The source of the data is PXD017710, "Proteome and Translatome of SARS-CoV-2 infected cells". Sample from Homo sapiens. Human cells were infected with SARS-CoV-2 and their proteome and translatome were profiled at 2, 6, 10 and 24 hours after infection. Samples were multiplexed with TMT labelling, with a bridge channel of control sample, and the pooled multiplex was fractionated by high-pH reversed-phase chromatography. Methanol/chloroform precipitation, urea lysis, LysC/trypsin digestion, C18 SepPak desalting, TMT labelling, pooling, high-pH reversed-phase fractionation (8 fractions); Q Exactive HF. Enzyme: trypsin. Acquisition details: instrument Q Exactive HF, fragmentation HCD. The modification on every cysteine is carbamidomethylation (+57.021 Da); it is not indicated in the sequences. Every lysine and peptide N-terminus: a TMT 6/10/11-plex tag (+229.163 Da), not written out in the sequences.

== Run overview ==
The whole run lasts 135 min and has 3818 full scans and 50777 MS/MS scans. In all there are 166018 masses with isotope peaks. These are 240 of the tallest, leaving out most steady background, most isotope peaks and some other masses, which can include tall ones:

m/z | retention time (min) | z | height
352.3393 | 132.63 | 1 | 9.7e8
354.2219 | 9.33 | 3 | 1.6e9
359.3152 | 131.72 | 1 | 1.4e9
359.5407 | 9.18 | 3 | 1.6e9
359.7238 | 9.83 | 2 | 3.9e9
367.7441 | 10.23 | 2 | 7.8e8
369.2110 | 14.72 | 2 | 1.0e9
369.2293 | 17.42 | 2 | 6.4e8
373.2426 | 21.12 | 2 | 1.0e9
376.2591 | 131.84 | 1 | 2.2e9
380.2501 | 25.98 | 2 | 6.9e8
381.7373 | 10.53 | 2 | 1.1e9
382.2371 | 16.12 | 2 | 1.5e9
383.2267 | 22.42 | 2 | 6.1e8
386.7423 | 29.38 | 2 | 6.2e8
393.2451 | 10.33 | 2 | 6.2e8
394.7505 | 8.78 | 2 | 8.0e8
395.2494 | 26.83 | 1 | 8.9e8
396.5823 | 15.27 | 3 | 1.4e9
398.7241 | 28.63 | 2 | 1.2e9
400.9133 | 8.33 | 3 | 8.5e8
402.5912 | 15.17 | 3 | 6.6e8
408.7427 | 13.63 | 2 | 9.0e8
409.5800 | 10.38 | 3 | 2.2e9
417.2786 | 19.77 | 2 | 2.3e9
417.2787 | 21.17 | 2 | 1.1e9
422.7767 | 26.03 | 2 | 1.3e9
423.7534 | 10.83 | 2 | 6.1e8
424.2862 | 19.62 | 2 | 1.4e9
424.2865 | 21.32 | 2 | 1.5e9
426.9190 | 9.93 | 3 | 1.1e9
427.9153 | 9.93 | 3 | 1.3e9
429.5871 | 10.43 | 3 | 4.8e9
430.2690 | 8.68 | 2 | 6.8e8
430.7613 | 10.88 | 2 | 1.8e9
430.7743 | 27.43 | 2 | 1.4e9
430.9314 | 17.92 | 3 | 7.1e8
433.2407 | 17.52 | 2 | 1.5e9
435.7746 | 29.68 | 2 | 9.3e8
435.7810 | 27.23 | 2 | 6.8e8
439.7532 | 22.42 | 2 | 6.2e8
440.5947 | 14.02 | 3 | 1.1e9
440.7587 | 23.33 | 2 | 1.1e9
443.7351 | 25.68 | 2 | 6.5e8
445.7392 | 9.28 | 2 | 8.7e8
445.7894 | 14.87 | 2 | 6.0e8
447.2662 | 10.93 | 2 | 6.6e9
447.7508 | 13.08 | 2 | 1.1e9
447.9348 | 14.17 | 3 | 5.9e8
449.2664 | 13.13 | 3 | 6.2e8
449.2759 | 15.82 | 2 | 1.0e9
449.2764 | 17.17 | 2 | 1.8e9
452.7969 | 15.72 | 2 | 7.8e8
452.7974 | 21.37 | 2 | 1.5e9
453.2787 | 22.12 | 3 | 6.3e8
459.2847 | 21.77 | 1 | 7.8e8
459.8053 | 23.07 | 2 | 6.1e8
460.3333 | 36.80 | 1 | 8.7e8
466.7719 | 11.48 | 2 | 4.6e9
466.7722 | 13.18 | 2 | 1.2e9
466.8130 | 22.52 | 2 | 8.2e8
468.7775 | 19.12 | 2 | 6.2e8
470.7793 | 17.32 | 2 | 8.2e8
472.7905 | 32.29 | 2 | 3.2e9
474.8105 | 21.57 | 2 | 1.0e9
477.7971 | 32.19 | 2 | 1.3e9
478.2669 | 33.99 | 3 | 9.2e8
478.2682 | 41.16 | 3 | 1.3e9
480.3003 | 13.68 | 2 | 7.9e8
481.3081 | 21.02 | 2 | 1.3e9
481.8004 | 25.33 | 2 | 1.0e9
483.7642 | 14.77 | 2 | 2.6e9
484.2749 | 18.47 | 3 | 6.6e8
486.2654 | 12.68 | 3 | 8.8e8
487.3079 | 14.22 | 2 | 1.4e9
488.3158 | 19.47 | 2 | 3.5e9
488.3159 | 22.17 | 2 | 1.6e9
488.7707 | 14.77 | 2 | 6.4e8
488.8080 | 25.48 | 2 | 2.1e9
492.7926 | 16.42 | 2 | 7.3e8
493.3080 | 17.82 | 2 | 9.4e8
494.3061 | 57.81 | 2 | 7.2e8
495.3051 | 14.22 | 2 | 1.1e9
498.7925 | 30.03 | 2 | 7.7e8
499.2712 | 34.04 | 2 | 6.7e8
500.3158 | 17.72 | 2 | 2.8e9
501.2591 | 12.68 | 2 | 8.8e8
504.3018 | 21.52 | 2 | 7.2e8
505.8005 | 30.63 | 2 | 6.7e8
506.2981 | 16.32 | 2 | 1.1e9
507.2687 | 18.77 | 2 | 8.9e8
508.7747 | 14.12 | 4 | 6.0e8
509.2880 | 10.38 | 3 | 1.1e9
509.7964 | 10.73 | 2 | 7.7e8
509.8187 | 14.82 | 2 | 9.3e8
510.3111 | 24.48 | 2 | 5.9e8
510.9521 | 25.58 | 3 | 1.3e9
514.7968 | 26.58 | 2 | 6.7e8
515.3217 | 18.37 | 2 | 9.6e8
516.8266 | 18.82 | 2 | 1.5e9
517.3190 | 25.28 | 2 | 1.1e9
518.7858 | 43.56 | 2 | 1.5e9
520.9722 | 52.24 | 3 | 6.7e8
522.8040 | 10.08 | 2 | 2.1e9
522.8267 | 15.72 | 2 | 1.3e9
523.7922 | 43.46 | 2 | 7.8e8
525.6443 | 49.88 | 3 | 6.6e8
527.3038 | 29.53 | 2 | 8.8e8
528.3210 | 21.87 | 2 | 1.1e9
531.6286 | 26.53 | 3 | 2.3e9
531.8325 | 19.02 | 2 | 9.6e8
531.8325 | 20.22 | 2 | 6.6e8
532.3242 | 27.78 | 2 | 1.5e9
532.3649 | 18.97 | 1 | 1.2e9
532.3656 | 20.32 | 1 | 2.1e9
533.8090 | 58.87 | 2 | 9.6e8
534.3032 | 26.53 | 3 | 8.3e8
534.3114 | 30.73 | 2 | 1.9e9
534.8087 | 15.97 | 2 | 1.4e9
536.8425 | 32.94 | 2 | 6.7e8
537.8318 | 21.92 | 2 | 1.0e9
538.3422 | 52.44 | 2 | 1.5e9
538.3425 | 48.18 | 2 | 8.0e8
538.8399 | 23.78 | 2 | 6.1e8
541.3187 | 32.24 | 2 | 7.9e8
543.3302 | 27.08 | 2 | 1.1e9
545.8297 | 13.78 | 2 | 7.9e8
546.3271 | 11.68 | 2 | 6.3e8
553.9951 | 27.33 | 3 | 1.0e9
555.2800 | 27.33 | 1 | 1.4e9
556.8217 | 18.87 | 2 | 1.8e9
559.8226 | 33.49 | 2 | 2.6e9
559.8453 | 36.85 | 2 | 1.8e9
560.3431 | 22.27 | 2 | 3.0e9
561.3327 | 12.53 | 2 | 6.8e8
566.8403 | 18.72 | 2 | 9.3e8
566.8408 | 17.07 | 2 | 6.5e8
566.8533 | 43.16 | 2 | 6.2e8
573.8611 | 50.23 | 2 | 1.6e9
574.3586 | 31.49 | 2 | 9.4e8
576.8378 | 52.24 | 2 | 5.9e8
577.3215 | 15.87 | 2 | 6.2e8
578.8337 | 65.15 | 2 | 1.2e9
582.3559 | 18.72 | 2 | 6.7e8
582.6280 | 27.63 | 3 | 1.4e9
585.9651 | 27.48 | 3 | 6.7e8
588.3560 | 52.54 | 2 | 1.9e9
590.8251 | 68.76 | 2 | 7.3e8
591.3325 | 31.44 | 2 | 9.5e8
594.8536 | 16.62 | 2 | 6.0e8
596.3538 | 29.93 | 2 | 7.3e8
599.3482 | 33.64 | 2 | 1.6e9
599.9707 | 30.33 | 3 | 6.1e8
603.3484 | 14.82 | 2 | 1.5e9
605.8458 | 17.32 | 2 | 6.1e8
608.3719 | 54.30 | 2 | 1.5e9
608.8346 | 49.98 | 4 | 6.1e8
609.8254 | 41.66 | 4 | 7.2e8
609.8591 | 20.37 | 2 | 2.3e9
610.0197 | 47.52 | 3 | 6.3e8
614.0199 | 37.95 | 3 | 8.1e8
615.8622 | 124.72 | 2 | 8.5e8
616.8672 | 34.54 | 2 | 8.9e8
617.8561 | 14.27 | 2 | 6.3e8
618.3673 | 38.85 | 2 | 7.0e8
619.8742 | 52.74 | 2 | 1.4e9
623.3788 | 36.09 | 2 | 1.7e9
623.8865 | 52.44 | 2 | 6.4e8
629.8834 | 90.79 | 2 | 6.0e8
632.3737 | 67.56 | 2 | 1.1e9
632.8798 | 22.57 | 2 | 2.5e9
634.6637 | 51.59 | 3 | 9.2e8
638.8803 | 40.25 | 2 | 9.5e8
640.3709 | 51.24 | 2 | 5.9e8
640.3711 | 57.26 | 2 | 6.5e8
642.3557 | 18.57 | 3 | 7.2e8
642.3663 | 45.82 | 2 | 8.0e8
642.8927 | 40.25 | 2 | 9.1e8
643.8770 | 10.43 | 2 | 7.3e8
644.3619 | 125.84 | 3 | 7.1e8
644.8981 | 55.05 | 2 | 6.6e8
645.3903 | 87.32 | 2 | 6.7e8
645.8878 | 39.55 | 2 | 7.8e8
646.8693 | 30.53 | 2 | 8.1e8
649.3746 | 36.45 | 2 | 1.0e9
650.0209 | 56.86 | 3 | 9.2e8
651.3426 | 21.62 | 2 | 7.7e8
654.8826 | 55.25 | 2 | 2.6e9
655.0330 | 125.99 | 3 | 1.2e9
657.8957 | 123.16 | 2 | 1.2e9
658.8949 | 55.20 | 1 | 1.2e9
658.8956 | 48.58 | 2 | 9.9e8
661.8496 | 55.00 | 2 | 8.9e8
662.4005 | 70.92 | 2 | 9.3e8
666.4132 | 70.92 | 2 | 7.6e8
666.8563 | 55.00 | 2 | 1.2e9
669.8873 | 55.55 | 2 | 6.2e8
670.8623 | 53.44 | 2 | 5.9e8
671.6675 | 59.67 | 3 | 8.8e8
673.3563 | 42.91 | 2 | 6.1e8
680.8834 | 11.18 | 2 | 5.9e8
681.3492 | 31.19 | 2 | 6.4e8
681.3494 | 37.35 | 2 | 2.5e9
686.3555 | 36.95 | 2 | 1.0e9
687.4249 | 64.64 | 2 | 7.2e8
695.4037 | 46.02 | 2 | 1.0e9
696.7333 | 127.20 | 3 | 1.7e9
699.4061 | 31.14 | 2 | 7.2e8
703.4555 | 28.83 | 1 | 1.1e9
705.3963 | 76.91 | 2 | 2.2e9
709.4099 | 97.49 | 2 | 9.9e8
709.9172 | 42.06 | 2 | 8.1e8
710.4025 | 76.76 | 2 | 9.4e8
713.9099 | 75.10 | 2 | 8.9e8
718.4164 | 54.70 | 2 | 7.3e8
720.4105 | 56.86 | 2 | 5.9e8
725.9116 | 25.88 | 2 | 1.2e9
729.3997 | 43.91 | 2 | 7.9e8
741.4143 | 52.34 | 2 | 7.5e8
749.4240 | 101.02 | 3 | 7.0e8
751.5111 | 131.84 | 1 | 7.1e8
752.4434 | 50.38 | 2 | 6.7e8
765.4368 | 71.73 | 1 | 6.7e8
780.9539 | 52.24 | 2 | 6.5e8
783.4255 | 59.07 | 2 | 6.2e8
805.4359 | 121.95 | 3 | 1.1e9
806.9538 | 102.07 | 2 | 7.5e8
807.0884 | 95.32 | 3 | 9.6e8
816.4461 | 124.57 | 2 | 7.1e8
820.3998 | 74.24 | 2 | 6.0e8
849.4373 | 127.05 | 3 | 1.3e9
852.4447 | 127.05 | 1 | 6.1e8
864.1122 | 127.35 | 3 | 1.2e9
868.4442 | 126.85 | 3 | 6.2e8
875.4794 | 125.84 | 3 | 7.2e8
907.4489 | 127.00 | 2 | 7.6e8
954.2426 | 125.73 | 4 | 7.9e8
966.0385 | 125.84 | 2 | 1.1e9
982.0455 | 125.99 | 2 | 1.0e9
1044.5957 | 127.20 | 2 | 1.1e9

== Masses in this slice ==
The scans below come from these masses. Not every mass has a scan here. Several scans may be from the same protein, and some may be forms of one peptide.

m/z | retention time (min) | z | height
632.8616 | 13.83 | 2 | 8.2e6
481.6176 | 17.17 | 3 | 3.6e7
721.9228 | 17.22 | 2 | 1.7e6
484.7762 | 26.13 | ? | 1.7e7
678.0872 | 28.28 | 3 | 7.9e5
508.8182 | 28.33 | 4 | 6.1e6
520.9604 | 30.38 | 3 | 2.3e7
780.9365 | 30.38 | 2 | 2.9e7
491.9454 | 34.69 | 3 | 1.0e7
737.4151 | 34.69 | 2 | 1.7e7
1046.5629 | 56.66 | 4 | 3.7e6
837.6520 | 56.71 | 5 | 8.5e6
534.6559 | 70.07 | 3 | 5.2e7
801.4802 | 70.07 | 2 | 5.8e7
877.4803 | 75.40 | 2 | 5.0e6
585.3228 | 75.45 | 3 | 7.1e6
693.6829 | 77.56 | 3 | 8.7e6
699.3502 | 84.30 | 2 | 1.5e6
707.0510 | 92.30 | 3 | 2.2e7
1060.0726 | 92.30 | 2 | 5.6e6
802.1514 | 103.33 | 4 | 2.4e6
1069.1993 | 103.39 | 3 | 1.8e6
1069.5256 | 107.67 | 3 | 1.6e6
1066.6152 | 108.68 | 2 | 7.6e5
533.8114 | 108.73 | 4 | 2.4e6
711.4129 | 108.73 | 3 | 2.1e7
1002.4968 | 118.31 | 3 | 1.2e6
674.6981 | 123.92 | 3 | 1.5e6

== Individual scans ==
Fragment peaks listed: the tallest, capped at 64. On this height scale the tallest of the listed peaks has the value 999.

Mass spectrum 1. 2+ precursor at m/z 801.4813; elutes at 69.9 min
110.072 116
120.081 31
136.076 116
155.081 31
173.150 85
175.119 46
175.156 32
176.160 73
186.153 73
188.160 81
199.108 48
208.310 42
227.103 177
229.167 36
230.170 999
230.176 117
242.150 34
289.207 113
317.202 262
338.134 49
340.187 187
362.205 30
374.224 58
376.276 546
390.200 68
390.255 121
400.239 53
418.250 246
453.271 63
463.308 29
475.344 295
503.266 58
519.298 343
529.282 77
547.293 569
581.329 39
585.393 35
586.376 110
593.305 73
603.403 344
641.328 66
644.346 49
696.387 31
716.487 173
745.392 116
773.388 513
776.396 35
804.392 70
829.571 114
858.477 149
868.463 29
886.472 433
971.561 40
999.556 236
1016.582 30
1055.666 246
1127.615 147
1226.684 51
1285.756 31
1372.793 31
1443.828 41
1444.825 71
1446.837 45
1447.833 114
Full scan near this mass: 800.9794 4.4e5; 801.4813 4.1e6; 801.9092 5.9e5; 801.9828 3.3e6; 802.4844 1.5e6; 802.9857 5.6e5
Peaks accounted for: 376.276 y(1), 475.344 y(2), 603.403 y(3), 716.487 y(4), 829.571 y(5), 1055.666 y(7), 1285.756 y(9), 317.202 b(1), 418.250 b(2), 547.293 b(3), 644.346 b(4), 773.388 b(5), 886.472 b(6), 999.556 b(7), 1127.615 b(8), 1226.684 b(9), 585.393 y(3)-H2O, 586.376 y(3)-NH3, 400.239 b(2)-H2O, 529.282 b(3)-H2O, 868.463 b(6)-H2O, 289.207 a(1), 390.255 a(2), 519.298 a(3), 745.392 a(5), 858.477 a(6), 971.561 a(7), 199.108 internal EP-CO, 227.103 internal EP, 242.150 internal IQ, 340.187 internal PEL, 453.271 internal PELI, 581.329 internal PELIQ, 230.170 intact tag
Proposed sequence: STEPELIQVK - 99%
From: Neutral amino acid transporter B(0) (SLC1A5, Q15758)

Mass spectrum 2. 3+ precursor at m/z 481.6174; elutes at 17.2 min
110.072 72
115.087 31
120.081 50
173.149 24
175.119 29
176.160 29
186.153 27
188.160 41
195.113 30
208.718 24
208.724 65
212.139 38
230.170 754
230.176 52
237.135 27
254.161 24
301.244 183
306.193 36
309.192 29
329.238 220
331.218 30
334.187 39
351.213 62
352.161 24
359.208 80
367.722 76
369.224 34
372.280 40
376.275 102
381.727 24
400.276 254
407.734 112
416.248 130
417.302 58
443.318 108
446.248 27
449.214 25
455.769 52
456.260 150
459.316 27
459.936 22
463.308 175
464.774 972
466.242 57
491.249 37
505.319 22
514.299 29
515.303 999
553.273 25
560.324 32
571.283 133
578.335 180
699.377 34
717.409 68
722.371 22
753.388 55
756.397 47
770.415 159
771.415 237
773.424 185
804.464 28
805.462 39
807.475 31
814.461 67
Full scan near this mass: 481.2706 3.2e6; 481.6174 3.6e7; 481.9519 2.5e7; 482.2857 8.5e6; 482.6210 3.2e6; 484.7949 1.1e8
Peaks accounted for: 376.275 y(1), 463.308 y(2), 578.335 y(3), 367.722 y(4)++, 416.248 y(5)++, 464.774 y(6)++, 329.238 b(1), 400.276 b(2), 515.303 b(3), 560.324 y(3)-H2O, 717.409 y(4)-NH3, 359.208 y(4)-NH3++, 814.461 y(5)-NH3, 407.734 y(5)-NH3++, 455.769 y(6)-H2O++, 456.260 y(6)-NH3++, 301.244 a(1), 372.280 a(2), 195.113 internal PP, 254.161 internal PR, 351.213 internal PPR, 466.242 internal DPPR, 553.273 internal PPRDS, 230.170 intact tag
Proposed sequence: VADPPRDSK - 99%
From: Neutral amino acid transporter B(0) (SLC1A5, Q15758)

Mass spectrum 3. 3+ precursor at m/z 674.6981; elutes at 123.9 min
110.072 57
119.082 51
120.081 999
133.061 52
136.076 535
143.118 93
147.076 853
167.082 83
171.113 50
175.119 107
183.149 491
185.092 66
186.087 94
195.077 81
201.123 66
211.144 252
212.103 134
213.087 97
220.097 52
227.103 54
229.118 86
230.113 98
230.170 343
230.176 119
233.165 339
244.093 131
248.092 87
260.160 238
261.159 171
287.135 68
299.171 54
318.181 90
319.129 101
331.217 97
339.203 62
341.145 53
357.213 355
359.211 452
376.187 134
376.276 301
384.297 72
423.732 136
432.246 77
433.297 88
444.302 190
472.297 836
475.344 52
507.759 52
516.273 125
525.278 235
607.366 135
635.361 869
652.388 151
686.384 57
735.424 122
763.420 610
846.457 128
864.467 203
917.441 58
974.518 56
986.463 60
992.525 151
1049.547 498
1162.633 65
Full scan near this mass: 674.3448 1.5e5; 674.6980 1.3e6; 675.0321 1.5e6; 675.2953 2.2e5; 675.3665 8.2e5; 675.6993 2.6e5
Peaks accounted for: 147.076 y(1), 260.160 y(2), 357.213 y(3), 359.211 b(1), 472.297 b(2), 635.361 b(3), 763.420 b(4), 864.467 b(5), 992.525 b(6), 1049.547 b(7), 1162.633 b(8), 339.203 y(3)-H2O, 846.457 b(5)-H2O, 974.518 b(6)-H2O, 331.217 a(1), 444.302 a(2), 607.366 a(3), 735.424 a(4), 143.118 internal GI-CO, 171.113 internal GI, 183.149 internal PL-CO, 186.087 internal QG, 201.123 internal LD-CO, 211.144 internal PL, 212.103 internal QT-H2O, 229.118 internal LD, 230.113 internal QT, 233.165 internal IF-CO, 244.093 internal DQ, 261.159 internal IF, 287.135 internal TQG, 299.171 internal QGI, 318.181 internal GIF, 341.145 internal DQP, 376.187 internal FLD, 120.081 Imm-F, 136.076 Imm-Y, 230.170 intact tag
Proposed sequence: EIYQTQGIFLDQPLQ - 99%
From: Triacylglycerol hydrolase DDHD2 (DDHD2, O94830)

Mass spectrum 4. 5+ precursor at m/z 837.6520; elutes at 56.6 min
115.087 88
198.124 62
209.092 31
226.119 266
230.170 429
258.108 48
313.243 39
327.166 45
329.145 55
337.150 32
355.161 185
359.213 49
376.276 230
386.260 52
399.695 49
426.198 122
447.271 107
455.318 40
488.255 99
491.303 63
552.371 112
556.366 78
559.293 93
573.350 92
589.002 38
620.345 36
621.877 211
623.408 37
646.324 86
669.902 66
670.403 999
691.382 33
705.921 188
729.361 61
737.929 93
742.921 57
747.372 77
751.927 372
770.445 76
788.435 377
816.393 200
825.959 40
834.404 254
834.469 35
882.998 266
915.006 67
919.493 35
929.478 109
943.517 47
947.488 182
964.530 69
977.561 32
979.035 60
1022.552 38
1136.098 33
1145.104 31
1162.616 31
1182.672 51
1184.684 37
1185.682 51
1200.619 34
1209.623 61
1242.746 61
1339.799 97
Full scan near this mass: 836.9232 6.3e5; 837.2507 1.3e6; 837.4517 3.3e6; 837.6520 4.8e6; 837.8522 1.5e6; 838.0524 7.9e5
Peaks accounted for: 376.276 y(1), 491.303 y(2), 620.345 y(3), 691.382 y(4), 788.435 y(5), 573.350 y(6)++, 1242.746 y(7), 621.877 y(7)++, 1339.799 y(8), 670.403 y(8)++, 447.271 y(8)+++, 705.921 y(9)++, 770.445 y(10)++, 834.469 y(11)++, 882.998 y(12)++, 589.002 y(12)+++, 359.213 b(1), 488.255 b(2), 559.293 b(3), 646.324 b(4), 747.372 b(5), 834.404 b(6), 947.488 b(7), 751.927 b(10)++, 915.006 b(13)++, 943.517 b(14)++, 979.035 b(15)++, 1022.552 b(16)++, 1145.104 b(19)++, 1209.623 b(20)++, 825.959 y(11)-NH3++, 729.361 b(5)-H2O, 816.393 b(6)-H2O, 929.478 b(7)-H2O, 742.921 b(10)-H2O++, 1136.098 b(19)-H2O++, 1200.619 b(20)-H2O++, 919.493 a(7), 198.124 internal PQ-CO, 226.119 internal PQ, 258.108 internal QE, 327.166 internal PTQ, 329.145 internal QEA, 337.150 internal EPQ-H2O, 355.161 internal EPQ, 426.198 internal PQEA, 455.318 internal KP, 552.371 internal PPK, 556.366 internal PTK, 623.408 internal APPK, 230.170 intact tag
Proposed sequence: EEASTSLPTKPTQGASSASEPQEAPPKPAEDK selected as M+2 - 99%
From: Putative lipid scramblase CLPTM1 (CLPTM1, O96005)

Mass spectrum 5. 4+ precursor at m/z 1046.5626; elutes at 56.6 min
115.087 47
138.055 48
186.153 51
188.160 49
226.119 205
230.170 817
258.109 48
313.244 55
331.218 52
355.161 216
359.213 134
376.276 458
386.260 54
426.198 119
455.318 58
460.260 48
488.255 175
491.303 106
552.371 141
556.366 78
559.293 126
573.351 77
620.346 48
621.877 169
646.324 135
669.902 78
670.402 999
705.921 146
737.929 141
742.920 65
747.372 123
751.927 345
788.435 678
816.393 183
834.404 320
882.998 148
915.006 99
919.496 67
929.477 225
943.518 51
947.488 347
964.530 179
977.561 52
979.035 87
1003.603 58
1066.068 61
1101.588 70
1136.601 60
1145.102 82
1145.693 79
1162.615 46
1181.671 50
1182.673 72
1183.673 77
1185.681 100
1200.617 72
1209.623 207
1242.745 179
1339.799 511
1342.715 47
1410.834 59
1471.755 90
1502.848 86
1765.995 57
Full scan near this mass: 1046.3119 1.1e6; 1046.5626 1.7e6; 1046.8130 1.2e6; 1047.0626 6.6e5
Peaks accounted for: 376.276 y(1), 491.303 y(2), 620.346 y(3), 788.435 y(5), 1145.693 y(6), 573.351 y(6)++, 1242.745 y(7), 621.877 y(7)++, 1339.799 y(8), 670.402 y(8)++, 1410.834 y(9), 705.921 y(9)++, 882.998 y(12)++, 359.213 b(1), 488.255 b(2), 559.293 b(3), 646.324 b(4), 747.372 b(5), 834.404 b(6), 947.488 b(7), 1502.848 b(10), 751.927 b(10)++, 915.006 b(13)++, 943.518 b(14)++, 979.035 b(15)++, 1066.068 b(17)++, 1101.588 b(18)++, 1145.102 b(19)++, 1209.623 b(20)++, 816.393 b(6)-H2O, 929.477 b(7)-H2O, 742.920 b(10)-H2O++, 1200.617 b(20)-H2O++, 331.218 a(1), 460.260 a(2), 919.496 a(7), 226.119 internal PQ, 258.109 internal QE, 355.161 internal EPQ, 426.198 internal PQEA, 455.318 internal KP, 552.371 internal PPK, 556.366 internal PTK, 230.170 intact tag
Proposed sequence: EEASTSLPTKPTQGASSASEPQEAPPKPAEDK selected as M+1 - 99%
From: Putative lipid scramblase CLPTM1 (CLPTM1, O96005)

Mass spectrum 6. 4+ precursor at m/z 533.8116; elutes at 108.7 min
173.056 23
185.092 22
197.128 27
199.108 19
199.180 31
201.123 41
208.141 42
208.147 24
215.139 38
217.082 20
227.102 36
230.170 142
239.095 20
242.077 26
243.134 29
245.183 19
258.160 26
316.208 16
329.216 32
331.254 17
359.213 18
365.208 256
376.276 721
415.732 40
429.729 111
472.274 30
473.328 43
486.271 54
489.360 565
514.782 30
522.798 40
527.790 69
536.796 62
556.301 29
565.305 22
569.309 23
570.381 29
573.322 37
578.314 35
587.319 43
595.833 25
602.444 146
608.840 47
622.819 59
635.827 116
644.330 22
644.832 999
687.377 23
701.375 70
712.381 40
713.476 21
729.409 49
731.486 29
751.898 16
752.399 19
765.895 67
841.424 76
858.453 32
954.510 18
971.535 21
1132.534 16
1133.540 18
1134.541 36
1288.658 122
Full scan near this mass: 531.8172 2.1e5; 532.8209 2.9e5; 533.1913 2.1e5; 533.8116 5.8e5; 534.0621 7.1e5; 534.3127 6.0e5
Peaks accounted for: 376.276 y(1), 489.360 y(2), 245.183 y(2)++, 602.444 y(3), 731.486 y(4), 359.213 b(1), 258.160 b(2)++, 729.409 b(4), 365.208 b(4)++, 858.453 b(5), 429.729 b(5)++, 971.535 b(6), 486.271 b(6)++, 536.796 b(7)++, 587.319 b(8)++, 1288.658 b(9), 644.832 b(9)++, 701.375 b(10)++, 765.895 b(11)++, 713.476 y(4)-H2O, 712.381 b(4)-NH3, 841.424 b(5)-NH3, 954.510 b(6)-NH3, 527.790 b(7)-H2O++, 578.314 b(8)-H2O++, 635.827 b(9)-H2O++, 197.128 internal LT-H2O, 215.139 internal LT, 217.082 internal TD, 243.134 internal EL, 230.170 intact tag
Proposed sequence: ERVDELTTDLEILK - 99%
From: Dynactin subunit 1 (DCTN1, Q14203)

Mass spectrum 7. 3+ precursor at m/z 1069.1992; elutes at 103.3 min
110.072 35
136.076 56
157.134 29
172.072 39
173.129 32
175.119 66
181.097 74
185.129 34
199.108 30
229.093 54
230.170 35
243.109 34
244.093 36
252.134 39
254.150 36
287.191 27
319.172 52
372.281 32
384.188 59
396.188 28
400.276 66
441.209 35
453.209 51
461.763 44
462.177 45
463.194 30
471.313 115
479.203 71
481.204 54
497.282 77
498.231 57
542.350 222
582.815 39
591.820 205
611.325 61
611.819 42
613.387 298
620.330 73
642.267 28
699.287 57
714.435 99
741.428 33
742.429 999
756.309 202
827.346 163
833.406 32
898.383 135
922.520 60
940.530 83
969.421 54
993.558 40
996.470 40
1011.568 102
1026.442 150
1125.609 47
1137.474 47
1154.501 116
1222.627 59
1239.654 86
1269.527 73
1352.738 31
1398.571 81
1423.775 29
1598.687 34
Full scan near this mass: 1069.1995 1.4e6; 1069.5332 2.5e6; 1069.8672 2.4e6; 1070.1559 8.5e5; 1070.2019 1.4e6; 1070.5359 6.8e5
Peaks accounted for: 175.119 y(1), 319.172 y(3), 479.203 y(4), 642.267 y(5), 699.287 y(6), 756.309 y(7), 827.346 y(8), 898.383 y(9), 969.421 y(10), 1026.442 y(11), 1154.501 y(12), 1269.527 y(13), 1398.571 y(14), 1598.687 y(16), 287.191 b(1), 400.276 b(2), 471.313 b(3), 542.350 b(4), 613.387 b(5), 742.429 b(6), 940.530 b(8), 1011.568 b(9), 1125.609 b(10), 1239.654 b(12), 1352.738 b(13), 1423.775 b(14), 462.177 y(4)-NH3, 1137.474 y(12)-NH3, 922.520 b(8)-H2O, 993.558 b(9)-H2O, 1222.627 b(12)-NH3, 372.281 a(2), 714.435 a(6), 157.134 internal LA-CO, 172.072 internal NG, 181.097 internal PT-H2O, 185.129 internal LA, 199.108 internal PT, 229.093 internal NGG, 243.109 internal ANG, 244.093 internal DQ, 384.188 internal PTAN, 441.209 internal PTANG, 498.231 internal PTANGG, 136.076 Imm-Y, 230.170 intact tag
Proposed sequence: GLAAAEPTANGGLALASIEDQGAAAGGYCGSR - 99%
From: Neutral amino acid transporter B(0) (SLC1A5, Q15758)

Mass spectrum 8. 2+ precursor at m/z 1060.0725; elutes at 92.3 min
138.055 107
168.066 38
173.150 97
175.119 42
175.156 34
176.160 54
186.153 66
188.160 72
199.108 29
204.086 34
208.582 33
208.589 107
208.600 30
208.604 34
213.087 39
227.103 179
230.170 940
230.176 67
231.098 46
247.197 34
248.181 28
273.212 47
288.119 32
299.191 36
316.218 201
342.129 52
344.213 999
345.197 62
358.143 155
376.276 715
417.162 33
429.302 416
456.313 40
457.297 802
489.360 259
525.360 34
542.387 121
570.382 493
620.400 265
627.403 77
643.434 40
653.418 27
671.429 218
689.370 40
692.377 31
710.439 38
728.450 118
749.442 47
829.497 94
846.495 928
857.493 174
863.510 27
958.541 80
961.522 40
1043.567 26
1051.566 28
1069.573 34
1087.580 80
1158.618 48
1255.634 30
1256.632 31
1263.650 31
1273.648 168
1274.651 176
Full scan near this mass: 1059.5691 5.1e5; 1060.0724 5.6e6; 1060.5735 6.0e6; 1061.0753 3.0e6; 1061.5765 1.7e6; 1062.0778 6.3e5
Peaks accounted for: 376.276 y(1), 489.360 y(2), 620.400 y(3), 749.442 y(4), 846.495 y(5), 961.522 y(6), 344.213 b(1), 457.297 b(2), 570.382 b(3), 671.429 b(4), 728.450 b(5), 857.493 b(6), 958.541 b(7), 1087.580 b(8), 1158.618 b(9), 1273.648 b(10), 653.418 b(4)-H2O, 710.439 b(5)-H2O, 1069.573 b(8)-H2O, 1255.634 b(10)-H2O, 1256.632 b(10)-NH3, 316.218 a(1), 429.302 a(2), 542.387 a(3), 643.434 a(4), 829.497 a(6), 1051.566 parent-NH3++, 199.108 internal PE-CO, 213.087 internal DP, 227.103 internal PE, 231.098 internal ET, 288.119 internal TGE, 342.129 internal DPE, 358.143 internal PEM, 417.162 internal GETE, 230.170 intact tag, 1274.651 b(10) M+1
Proposed sequence: NLLTGETEADPEMIK - 99%
From: Putative lipid scramblase CLPTM1 (CLPTM1, O96005)

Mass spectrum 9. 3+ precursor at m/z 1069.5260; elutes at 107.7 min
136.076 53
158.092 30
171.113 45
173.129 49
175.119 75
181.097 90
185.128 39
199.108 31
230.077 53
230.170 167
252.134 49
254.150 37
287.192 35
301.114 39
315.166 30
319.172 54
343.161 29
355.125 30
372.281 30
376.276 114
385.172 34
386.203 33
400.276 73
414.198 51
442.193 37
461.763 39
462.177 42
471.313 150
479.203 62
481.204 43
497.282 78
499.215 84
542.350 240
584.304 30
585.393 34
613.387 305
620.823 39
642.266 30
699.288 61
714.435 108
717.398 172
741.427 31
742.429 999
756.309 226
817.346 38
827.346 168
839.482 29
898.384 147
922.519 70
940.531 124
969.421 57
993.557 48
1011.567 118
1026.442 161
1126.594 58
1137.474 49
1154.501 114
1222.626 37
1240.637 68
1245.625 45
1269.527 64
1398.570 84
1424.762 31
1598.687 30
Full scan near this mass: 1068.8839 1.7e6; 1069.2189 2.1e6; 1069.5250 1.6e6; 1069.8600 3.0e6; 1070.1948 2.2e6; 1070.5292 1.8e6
Against scan 7, the neutral mass is about 0.98 Da heavier. Shared peaks include scan 7's y(8), y(9), y(10), y(11), y(12), y(13), y(14) and y(16). Shifted by that mass: scan 7's b(10) to 1126.594, b(12) to 1240.637, b(14) to 1424.762.
Peaks accounted for: 175.119 y(1), 319.172 y(3), 479.203 y(4), 642.266 y(5), 699.288 y(6), 756.309 y(7), 827.346 y(8), 898.384 y(9), 969.421 y(10), 1026.442 y(11), 1154.501 y(12), 1269.527 y(13), 1398.570 y(14), 1598.687 y(16), 287.192 b(1), 400.276 b(2), 471.313 b(3), 542.350 b(4), 613.387 b(5), 742.429 b(6), 839.482 b(7), 940.531 b(8), 1011.567 b(9), 1126.594 b(10), 1240.637 b(12), 1424.762 b(14), 158.092 y(1)-NH3, 462.177 y(4)-NH3, 1137.474 y(12)-NH3, 922.519 b(8)-H2O, 993.557 b(9)-H2O, 1222.626 b(12)-H2O, 372.281 a(2), 585.393 a(5), 714.435 a(6), 171.113 internal GL, 181.097 internal PT-H2O, 185.128 internal LA, 199.108 internal PT, 230.077 internal N(+0.98)GG, 301.114 internal DQG, 343.161 internal AAAE, 385.172 internal PTAN(+0.98), 442.193 internal PTAN(+0.98)G, 499.215 internal PTAN(+0.98)GG, 136.076 Imm-Y, 230.170 intact tag
Proposed sequence: GLAAAEPTAN(+0.98)GGLALASIEDQGAAAGGYCGSR - 99%
From: Neutral amino acid transporter B(0) (SLC1A5, Q15758)

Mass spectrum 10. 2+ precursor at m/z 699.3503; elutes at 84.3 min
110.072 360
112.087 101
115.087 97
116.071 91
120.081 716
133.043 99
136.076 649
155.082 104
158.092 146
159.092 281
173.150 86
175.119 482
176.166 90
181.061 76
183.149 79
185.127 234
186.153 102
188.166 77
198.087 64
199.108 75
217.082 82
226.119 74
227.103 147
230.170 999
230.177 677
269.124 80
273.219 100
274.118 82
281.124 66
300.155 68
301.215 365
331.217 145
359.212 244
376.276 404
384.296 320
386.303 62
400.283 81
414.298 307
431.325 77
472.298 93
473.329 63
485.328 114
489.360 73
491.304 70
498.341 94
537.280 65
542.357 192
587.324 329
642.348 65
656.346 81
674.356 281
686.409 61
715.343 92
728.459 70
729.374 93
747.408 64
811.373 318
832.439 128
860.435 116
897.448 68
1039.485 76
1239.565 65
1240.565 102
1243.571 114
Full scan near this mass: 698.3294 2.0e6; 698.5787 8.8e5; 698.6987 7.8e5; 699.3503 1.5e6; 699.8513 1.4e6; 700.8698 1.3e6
Peaks accounted for: 175.119 y(1), 811.373 y(6), 1039.485 y(8), 359.212 b(1), 472.298 b(2), 587.324 b(3), 674.356 b(4), 860.435 b(5), 158.092 y(1)-NH3, 656.346 b(4)-H2O, 331.217 a(1), 832.439 a(5), 112.087 Imm-R-NH3, 120.081 Imm-F, 159.092 Imm-W, 230.170 intact tag
Proposed sequence: EIDSWFSER - 99%
From: Zinc fingers and homeoboxes protein 3 (ZHX3, Q9H4I2) (or a close relative)

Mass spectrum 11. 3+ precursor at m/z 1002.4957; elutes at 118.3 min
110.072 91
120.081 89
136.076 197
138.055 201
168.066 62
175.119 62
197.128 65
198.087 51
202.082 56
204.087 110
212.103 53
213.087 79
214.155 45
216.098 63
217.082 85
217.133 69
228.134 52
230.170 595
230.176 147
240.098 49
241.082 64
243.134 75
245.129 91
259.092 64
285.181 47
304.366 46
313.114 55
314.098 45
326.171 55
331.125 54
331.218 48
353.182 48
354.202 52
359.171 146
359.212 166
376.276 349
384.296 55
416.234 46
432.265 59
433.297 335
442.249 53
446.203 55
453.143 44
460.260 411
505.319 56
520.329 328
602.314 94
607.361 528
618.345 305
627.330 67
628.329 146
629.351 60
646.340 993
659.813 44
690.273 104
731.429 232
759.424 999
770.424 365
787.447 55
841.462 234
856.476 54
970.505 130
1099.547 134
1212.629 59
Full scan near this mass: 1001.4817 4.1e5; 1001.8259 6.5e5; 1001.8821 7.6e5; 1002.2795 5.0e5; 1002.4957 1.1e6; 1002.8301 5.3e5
Peaks accounted for: 376.276 y(1), 433.297 y(2), 520.329 y(3), 607.361 y(4), 770.424 y(5), 841.462 y(6), 970.505 y(7), 1099.547 y(8), 1212.629 y(9), 359.212 b(1), 460.260 b(2), 646.340 b(3), 759.424 b(4), 856.476 b(5), 442.249 b(2)-H2O, 628.329 b(3)-H2O, 331.218 a(1), 432.265 a(2), 618.345 a(3), 731.429 a(4), 198.087 internal SQ-H2O, 202.082 internal NS, 216.098 internal SQ, 217.082 internal SE, 217.133 internal PF-CO, 241.082 internal EE-H2O, 243.134 internal LE, 245.129 internal PF, 259.092 internal EE, 313.114 internal NSE-H2O, 331.125 internal NSE, 359.171 internal PFN, 446.203 internal PFNS, 690.273 internal PFNSED, 120.081 Imm-F, 136.076 Imm-Y, 230.170 intact tag
Proposed sequence: ETWIPFNSEDSQQLEEAYSSGK selected as M+2 - 98%
From: Triacylglycerol hydrolase DDHD2 (DDHD2, O94830)

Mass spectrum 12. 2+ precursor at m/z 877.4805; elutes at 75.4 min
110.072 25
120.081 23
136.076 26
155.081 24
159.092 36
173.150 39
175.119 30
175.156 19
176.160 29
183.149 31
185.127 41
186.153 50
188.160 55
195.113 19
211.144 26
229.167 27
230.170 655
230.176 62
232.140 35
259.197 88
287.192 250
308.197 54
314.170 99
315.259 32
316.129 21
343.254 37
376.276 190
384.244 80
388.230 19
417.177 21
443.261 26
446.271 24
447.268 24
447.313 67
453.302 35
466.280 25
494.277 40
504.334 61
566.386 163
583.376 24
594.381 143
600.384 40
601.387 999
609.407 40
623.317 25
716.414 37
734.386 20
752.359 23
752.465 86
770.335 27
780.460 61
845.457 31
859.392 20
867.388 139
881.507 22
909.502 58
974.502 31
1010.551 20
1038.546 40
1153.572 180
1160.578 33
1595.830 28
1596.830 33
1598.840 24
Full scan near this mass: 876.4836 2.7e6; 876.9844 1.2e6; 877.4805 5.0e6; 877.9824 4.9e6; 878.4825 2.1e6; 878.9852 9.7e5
Peaks accounted for: 376.276 y(1), 447.313 y(2), 504.334 y(3), 601.387 y(4), 716.414 y(5), 845.457 y(6), 974.502 y(7), 1160.578 y(8), 734.386 y(11)++, 287.192 b(1), 384.244 b(2), 594.381 b(4), 780.460 b(5), 909.502 b(6), 1038.546 b(7), 1153.572 b(8), 583.376 y(4)-H2O, 259.197 a(1), 453.302 a(3), 566.386 a(4), 752.465 a(5), 881.507 a(6), 1010.551 a(7), 155.081 internal PG, 183.149 internal PL-CO, 195.113 internal PP, 211.144 internal PL, 308.197 internal PPL, 316.129 internal WE, 494.277 internal PPLW, 623.317 internal PPLWE, 752.359 internal PPLWEE, 770.335 internal PLWEED, 159.092 Imm-W, 230.170 intact tag
Proposed sequence: GPPLWEEDPGAK - 99%
From: Protein disulfide-isomerase A5 (PDIA5, Q14554)

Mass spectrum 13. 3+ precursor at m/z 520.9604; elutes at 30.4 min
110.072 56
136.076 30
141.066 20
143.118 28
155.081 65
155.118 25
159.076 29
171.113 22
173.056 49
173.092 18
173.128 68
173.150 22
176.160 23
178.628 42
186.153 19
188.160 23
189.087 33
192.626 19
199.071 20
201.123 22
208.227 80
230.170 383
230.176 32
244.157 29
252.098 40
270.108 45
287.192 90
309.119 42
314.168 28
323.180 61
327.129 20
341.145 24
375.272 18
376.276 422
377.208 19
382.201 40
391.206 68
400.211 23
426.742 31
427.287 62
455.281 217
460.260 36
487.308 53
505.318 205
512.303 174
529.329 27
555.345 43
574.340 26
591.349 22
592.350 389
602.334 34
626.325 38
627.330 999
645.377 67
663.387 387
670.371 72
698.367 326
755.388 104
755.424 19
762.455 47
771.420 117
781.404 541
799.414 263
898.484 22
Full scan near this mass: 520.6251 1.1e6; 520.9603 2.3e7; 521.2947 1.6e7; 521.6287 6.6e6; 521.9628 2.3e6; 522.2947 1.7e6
Peaks accounted for: 376.276 y(1), 505.318 y(2), 592.350 y(3), 663.387 y(4), 762.455 y(5), 287.192 b(1), 455.281 b(3), 512.303 b(4), 627.330 b(5), 698.367 b(6), 799.414 b(7), 898.484 b(8), 487.308 y(2)-H2O, 244.157 y(2)-H2O++, 574.340 y(3)-H2O, 645.377 y(4)-H2O, 781.404 b(7)-H2O, 427.287 a(3), 670.371 a(6), 771.420 a(7), 141.066 internal AS-H2O, 143.118 internal VA-CO, 155.081 internal AT-H2O, 159.076 internal AS, 171.113 internal VA, 173.056 internal GD, 173.092 internal AT, 173.128 internal TV-CO, 201.123 internal TV, 341.145 internal PAGD, 230.170 intact tag
Proposed sequence: GPAGDATVASEK - 99%
From: Neutral amino acid transporter B(0) (SLC1A5, Q15758)

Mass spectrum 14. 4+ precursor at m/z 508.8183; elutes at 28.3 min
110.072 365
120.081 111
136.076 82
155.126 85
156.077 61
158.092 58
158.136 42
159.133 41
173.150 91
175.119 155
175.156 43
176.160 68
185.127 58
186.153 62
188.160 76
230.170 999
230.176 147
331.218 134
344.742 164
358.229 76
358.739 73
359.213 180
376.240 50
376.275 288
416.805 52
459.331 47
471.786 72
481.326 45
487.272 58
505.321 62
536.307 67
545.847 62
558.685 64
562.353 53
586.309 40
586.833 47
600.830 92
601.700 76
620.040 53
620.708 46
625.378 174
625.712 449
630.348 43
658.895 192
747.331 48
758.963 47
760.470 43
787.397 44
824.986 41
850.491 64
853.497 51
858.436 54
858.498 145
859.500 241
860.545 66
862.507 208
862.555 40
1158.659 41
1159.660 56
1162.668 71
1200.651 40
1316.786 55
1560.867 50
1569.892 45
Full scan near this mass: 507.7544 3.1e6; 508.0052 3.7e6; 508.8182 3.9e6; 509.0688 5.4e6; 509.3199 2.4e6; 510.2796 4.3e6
Peaks accounted for: 376.275 y(1), 416.805 y(3)++, 481.326 y(4)++, 545.847 y(5)++, 1316.786 y(7), 658.895 y(7)++, 558.685 y(8)+++, 359.213 b(1), 358.739 b(2)++, 471.786 b(4)++, 536.307 b(5)++, 1200.651 b(6), 600.830 b(6)++, 331.218 a(1), 230.170 intact tag
Proposed sequence: EKPEEEVKK - 99%
From: Spliceosome-associated protein CWC27 homolog (CWC27, Q6UX04)

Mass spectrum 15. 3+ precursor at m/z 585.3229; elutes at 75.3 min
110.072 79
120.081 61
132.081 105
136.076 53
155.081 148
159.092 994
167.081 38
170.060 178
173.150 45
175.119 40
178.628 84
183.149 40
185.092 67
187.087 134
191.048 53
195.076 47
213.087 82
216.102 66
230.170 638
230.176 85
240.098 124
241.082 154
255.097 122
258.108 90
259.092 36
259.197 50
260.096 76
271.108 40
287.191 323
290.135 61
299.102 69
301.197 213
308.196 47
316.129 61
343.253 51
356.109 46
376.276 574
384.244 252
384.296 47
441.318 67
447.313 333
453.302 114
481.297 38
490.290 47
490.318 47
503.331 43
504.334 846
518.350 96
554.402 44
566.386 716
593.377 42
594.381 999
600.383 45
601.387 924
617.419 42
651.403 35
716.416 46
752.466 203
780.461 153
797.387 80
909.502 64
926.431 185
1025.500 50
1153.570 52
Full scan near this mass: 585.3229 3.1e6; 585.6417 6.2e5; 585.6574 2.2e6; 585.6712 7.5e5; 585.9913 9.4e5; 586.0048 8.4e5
The same neutral mass as scan 12, in a different charge state and at about the same time. Recurring here: that scan's b(5), b(6), b(8), y(1), y(2), y(3), y(4) and y(5).
Peaks accounted for: 376.276 y(1), 447.313 y(2), 504.334 y(3), 601.387 y(4), 301.197 y(4)++, 716.416 y(5), 287.191 b(1), 384.244 b(2), 481.297 b(3), 594.381 b(4), 780.461 b(5), 909.502 b(6), 1153.570 b(8), 259.197 a(1), 453.302 a(3), 566.386 a(4), 752.466 a(5), 155.081 internal PG, 185.092 internal DP-CO, 213.087 internal DP, 241.082 internal EE-H2O, 259.092 internal EE, 308.196 internal PPL, 316.129 internal WE, 159.092 Imm-W, 230.170 intact tag
Proposed sequence: GPPLWEEDPGAK - 99%
From: Protein disulfide-isomerase A5 (PDIA5, Q14554)

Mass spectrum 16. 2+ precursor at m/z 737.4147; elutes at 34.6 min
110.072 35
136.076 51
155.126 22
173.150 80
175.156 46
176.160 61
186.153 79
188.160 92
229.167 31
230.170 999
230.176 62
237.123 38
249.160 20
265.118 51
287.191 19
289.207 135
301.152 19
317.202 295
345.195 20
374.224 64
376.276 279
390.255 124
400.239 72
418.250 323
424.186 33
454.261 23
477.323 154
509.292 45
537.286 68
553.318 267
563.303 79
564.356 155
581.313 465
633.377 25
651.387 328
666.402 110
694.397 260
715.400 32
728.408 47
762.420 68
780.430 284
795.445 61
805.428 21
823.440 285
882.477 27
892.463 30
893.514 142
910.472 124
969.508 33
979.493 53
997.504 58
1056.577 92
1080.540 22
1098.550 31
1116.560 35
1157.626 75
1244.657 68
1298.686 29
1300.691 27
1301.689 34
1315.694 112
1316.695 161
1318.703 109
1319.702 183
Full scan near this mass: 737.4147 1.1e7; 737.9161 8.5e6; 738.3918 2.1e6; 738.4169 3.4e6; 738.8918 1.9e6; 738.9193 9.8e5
Peaks accounted for: 376.276 y(1), 477.323 y(2), 564.356 y(3), 651.387 y(4), 780.430 y(5), 893.514 y(6), 1056.577 y(7), 1157.626 y(8), 317.202 b(1), 418.250 b(2), 581.313 b(3), 694.397 b(4), 823.440 b(5), 910.472 b(6), 997.504 b(7), 1098.550 b(8), 633.377 y(4)-H2O, 762.420 y(5)-H2O, 400.239 b(2)-H2O, 563.303 b(3)-H2O, 805.428 b(5)-H2O, 892.463 b(6)-H2O, 979.493 b(7)-H2O, 1080.540 b(8)-H2O, 289.207 a(1), 390.255 a(2), 553.318 a(3), 666.402 a(4), 795.445 a(5), 882.477 a(6), 969.508 a(7), 728.408 parent-H2O++, 237.123 internal TY-CO, 265.118 internal TY, 136.076 Imm-Y, 230.170 intact tag
Proposed sequence: STYIESSTK - 99%
From: Putative lipid scramblase CLPTM1 (CLPTM1, O96005)

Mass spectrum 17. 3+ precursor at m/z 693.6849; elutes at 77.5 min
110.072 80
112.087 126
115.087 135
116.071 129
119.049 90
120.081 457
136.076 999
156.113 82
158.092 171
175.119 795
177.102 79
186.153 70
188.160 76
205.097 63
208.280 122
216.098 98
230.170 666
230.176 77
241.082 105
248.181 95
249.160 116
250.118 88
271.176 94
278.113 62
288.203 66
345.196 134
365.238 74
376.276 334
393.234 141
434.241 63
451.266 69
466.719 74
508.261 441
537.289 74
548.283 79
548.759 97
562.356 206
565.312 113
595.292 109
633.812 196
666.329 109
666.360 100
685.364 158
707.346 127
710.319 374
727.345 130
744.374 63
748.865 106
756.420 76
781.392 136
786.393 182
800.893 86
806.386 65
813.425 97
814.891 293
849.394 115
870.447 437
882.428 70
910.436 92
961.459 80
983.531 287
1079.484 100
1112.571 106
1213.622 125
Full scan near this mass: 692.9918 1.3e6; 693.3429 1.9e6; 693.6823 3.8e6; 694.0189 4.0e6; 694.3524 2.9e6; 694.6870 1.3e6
Peaks accounted for: 175.119 y(1), 288.203 y(2), 451.266 y(3), 565.312 y(4), 666.360 y(5), 813.425 y(6), 870.447 y(7), 983.531 y(8), 1112.571 y(9), 1213.622 y(10), 685.364 y(11)++, 786.393 y(13)++, 393.234 b(1), 508.261 b(2), 595.292 b(3), 710.319 b(4), 548.759 b(7)++, 633.812 b(9)++, 707.346 b(10)++, 814.891 b(12)++, 158.092 y(1)-NH3, 271.176 y(2)-NH3, 434.241 y(3)-NH3, 548.283 y(4)-NH3, 849.394 b(5)-NH3, 1079.484 b(7)-NH3, 748.865 b(11)-H2O++, 365.238 a(1), 177.102 internal GF-CO, 205.097 internal GF, 216.098 internal TN, 250.118 internal NY-CO, 278.113 internal NY, 112.087 Imm-R-NH3, 120.081 Imm-F, 136.076 Imm-Y, 230.170 intact tag
Proposed sequence: YDSDRTELGFTNYIR - 99%
From: Protein disulfide-isomerase A5 (PDIA5, Q14554)

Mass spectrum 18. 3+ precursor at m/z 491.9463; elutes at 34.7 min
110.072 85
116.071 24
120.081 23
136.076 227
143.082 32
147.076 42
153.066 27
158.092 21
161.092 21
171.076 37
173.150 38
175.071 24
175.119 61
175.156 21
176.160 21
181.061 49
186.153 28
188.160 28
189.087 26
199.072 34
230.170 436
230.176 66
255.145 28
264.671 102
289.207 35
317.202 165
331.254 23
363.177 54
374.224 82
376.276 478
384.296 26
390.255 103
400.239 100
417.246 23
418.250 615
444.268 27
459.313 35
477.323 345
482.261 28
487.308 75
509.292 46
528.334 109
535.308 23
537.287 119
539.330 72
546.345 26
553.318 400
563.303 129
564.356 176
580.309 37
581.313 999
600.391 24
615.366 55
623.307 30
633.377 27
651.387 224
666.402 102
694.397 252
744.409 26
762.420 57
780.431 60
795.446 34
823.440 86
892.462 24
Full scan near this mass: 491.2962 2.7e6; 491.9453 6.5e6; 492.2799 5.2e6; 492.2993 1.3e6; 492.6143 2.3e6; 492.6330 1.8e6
The same neutral mass as scan 16, at another charge and at about the same time. The peaks in common include scan 16's b(3), b(4), b(5), y(1), y(2), y(3), y(4) and y(5).
Peaks accounted for: 376.276 y(1), 477.323 y(2), 564.356 y(3), 651.387 y(4), 780.431 y(5), 317.202 b(1), 418.250 b(2), 581.313 b(3), 694.397 b(4), 823.440 b(5), 459.313 y(2)-H2O, 546.345 y(3)-H2O, 633.377 y(4)-H2O, 762.420 y(5)-H2O, 400.239 b(2)-H2O, 563.303 b(3)-H2O, 892.462 b(6)-H2O, 289.207 a(1), 390.255 a(2), 553.318 a(3), 666.402 a(4), 795.446 a(5), 147.076 internal SS-CO, 161.092 internal ST-CO, 171.076 internal ST-H2O, 175.071 internal SS, 189.087 internal ST, 136.076 Imm-Y, 230.170 intact tag
Proposed sequence: STYIESSTK - 99%
From: Putative lipid scramblase CLPTM1 (CLPTM1, O96005)

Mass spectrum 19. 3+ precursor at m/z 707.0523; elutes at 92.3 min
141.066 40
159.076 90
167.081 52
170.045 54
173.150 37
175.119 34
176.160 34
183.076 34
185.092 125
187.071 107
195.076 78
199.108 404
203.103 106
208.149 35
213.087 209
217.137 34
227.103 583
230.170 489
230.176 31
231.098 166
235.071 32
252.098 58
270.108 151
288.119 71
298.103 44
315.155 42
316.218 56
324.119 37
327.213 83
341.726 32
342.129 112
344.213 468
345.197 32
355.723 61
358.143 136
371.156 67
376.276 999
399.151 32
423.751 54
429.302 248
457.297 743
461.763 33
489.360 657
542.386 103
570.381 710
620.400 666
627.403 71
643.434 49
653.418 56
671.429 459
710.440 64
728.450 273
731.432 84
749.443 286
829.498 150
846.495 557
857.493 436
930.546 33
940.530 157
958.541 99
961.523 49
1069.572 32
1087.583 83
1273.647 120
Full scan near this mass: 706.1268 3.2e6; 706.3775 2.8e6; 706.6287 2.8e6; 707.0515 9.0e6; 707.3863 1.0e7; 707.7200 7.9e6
Same neutral mass as scan 8, at another charge and at about the same time. Recurring here: that scan's b(8), b(10), y(1), y(2), y(3), y(4), y(5) and y(6).
Peaks accounted for: 376.276 y(1), 489.360 y(2), 620.400 y(3), 749.443 y(4), 846.495 y(5), 423.751 y(5)++, 961.523 y(6), 344.213 b(1), 457.297 b(2), 570.381 b(3), 671.429 b(4), 728.450 b(5), 857.493 b(6), 958.541 b(7), 1087.583 b(8), 1273.647 b(10), 731.432 y(4)-H2O, 653.418 b(4)-H2O, 710.440 b(5)-H2O, 940.530 b(7)-H2O, 1069.572 b(8)-H2O, 316.218 a(1), 429.302 a(2), 542.386 a(3), 643.434 a(4), 829.498 a(6), 930.546 a(7), 141.066 internal TG-H2O, 159.076 internal TG, 185.092 internal DP-CO, 187.071 internal GE, 199.108 internal PE-CO, 203.103 internal ET-CO, 213.087 internal DP, 227.103 internal PE, 231.098 internal ET, 270.108 internal TGE-H2O, 288.119 internal TGE, 324.119 internal DPE-H2O, 342.129 internal DPE, 358.143 internal PEM, 230.170 intact tag
Proposed sequence: NLLTGETEADPEMIK - 99%
From: Putative lipid scramblase CLPTM1 (CLPTM1, O96005)

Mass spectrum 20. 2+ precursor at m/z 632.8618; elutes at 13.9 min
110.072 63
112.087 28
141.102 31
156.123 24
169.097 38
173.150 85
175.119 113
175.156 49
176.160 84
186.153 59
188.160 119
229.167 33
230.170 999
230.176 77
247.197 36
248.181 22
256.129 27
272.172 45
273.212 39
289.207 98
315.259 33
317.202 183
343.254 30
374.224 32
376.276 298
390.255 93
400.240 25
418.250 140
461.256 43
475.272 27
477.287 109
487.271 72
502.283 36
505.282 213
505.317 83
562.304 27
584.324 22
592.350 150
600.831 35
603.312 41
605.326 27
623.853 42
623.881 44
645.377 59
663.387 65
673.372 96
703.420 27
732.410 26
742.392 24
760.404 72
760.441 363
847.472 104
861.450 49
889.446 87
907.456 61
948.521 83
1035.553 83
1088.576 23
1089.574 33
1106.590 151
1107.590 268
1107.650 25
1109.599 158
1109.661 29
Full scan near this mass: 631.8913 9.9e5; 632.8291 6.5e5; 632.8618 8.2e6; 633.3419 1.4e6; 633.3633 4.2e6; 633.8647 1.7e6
Peaks accounted for: 376.276 y(1), 505.317 y(2), 592.350 y(3), 663.387 y(4), 760.441 y(5), 847.472 y(6), 948.521 y(7), 317.202 b(1), 418.250 b(2), 505.282 b(3), 673.372 b(5), 760.404 b(6), 889.446 b(7), 645.377 y(4)-H2O, 400.240 b(2)-H2O, 487.271 b(3)-H2O, 584.324 b(4)-H2O, 742.392 b(6)-H2O, 289.207 a(1), 390.255 a(2), 477.287 a(3), 732.410 a(6), 861.450 a(7), 623.853 parent-H2O++, 141.102 internal PA-CO, 169.097 internal PA, 256.129 internal SPA, 230.170 intact tag
Proposed sequence: STSPASEK - 99%
From: MYND-type zinc finger-containing chromatin reader ZMYND8 (ZMYND8, Q9ULU4)

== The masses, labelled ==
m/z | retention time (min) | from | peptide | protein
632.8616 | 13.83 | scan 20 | STSPASEK | ZMYND8
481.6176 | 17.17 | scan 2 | VADPPRDSK | SLC1A5
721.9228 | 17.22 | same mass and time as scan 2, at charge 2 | VADPPRDSK | SLC1A5
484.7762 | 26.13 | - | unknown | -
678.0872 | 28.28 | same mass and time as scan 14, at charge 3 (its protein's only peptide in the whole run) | EKPEEEVKK | CWC27 (rests on one peptide)
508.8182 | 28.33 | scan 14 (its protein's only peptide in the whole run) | EKPEEEVKK | CWC27 (rests on one peptide)
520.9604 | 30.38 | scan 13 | GPAGDATVASEK | SLC1A5
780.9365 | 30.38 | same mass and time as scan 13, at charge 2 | GPAGDATVASEK | SLC1A5
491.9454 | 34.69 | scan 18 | STYIESSTK | CLPTM1
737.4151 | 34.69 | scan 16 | STYIESSTK | CLPTM1
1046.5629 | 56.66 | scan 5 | EEASTSLPTKPTQGASSASEPQEAPPKPAEDK selected as M+1 | CLPTM1
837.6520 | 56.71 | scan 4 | EEASTSLPTKPTQGASSASEPQEAPPKPAEDK selected as M+2 | CLPTM1
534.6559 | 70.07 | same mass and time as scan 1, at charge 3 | STEPELIQVK | SLC1A5
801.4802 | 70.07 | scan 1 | STEPELIQVK | SLC1A5
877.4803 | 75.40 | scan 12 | GPPLWEEDPGAK | PDIA5
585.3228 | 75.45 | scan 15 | GPPLWEEDPGAK | PDIA5
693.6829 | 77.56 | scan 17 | YDSDRTELGFTNYIR | PDIA5
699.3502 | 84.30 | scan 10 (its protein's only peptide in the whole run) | EIDSWFSER | ZHX3 (or a close relative) (rests on one peptide)
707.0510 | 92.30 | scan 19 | NLLTGETEADPEMIK | CLPTM1
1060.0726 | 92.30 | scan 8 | NLLTGETEADPEMIK | CLPTM1
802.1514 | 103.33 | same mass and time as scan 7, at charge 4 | GLAAAEPTANGGLALASIEDQGAAAGGYCGSR | SLC1A5
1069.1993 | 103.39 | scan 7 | GLAAAEPTANGGLALASIEDQGAAAGGYCGSR | SLC1A5
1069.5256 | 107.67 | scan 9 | GLAAAEPTAN(+0.98)GGLALASIEDQGAAAGGYCGSR | SLC1A5
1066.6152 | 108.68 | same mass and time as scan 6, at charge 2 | ERVDELTTDLEILK | DCTN1
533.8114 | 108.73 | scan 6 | ERVDELTTDLEILK | DCTN1
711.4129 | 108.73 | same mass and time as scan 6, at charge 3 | ERVDELTTDLEILK | DCTN1
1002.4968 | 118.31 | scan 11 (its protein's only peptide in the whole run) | ETWIPFNSEDSQQLEEAYSSGK selected as M+2 | DDHD2 (rests on one peptide)
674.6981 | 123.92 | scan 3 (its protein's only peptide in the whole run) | EIYQTQGIFLDQPLQ | DDHD2 (rests on one peptide)

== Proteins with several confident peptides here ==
- Scans 1, 2, 7, 9 and 13: 4 peptides of Neutral amino acid transporter B(0) (SLC1A5, Q15758). These scans cover residues 2-42, 493-502 and 526-537 of its 541 residues.
- Scans 3 and 11: 2 peptides of Triacylglycerol hydrolase DDHD2 (DDHD2, O94830). These scans cover residues 54-75 and 697-711 of its 711 residues.
- Scans 4, 5, 8, 16, 18 and 19: 3 peptides of Putative lipid scramblase CLPTM1 (CLPTM1, O96005). These scans cover residues 210-224, 461-469 and 635-666 of its 669 residues.
- Scans 12, 15 and 17: 2 peptides of Protein disulfide-isomerase A5 (PDIA5, Q14554). These scans cover residues 140-151 and 488-502 of its 519 residues.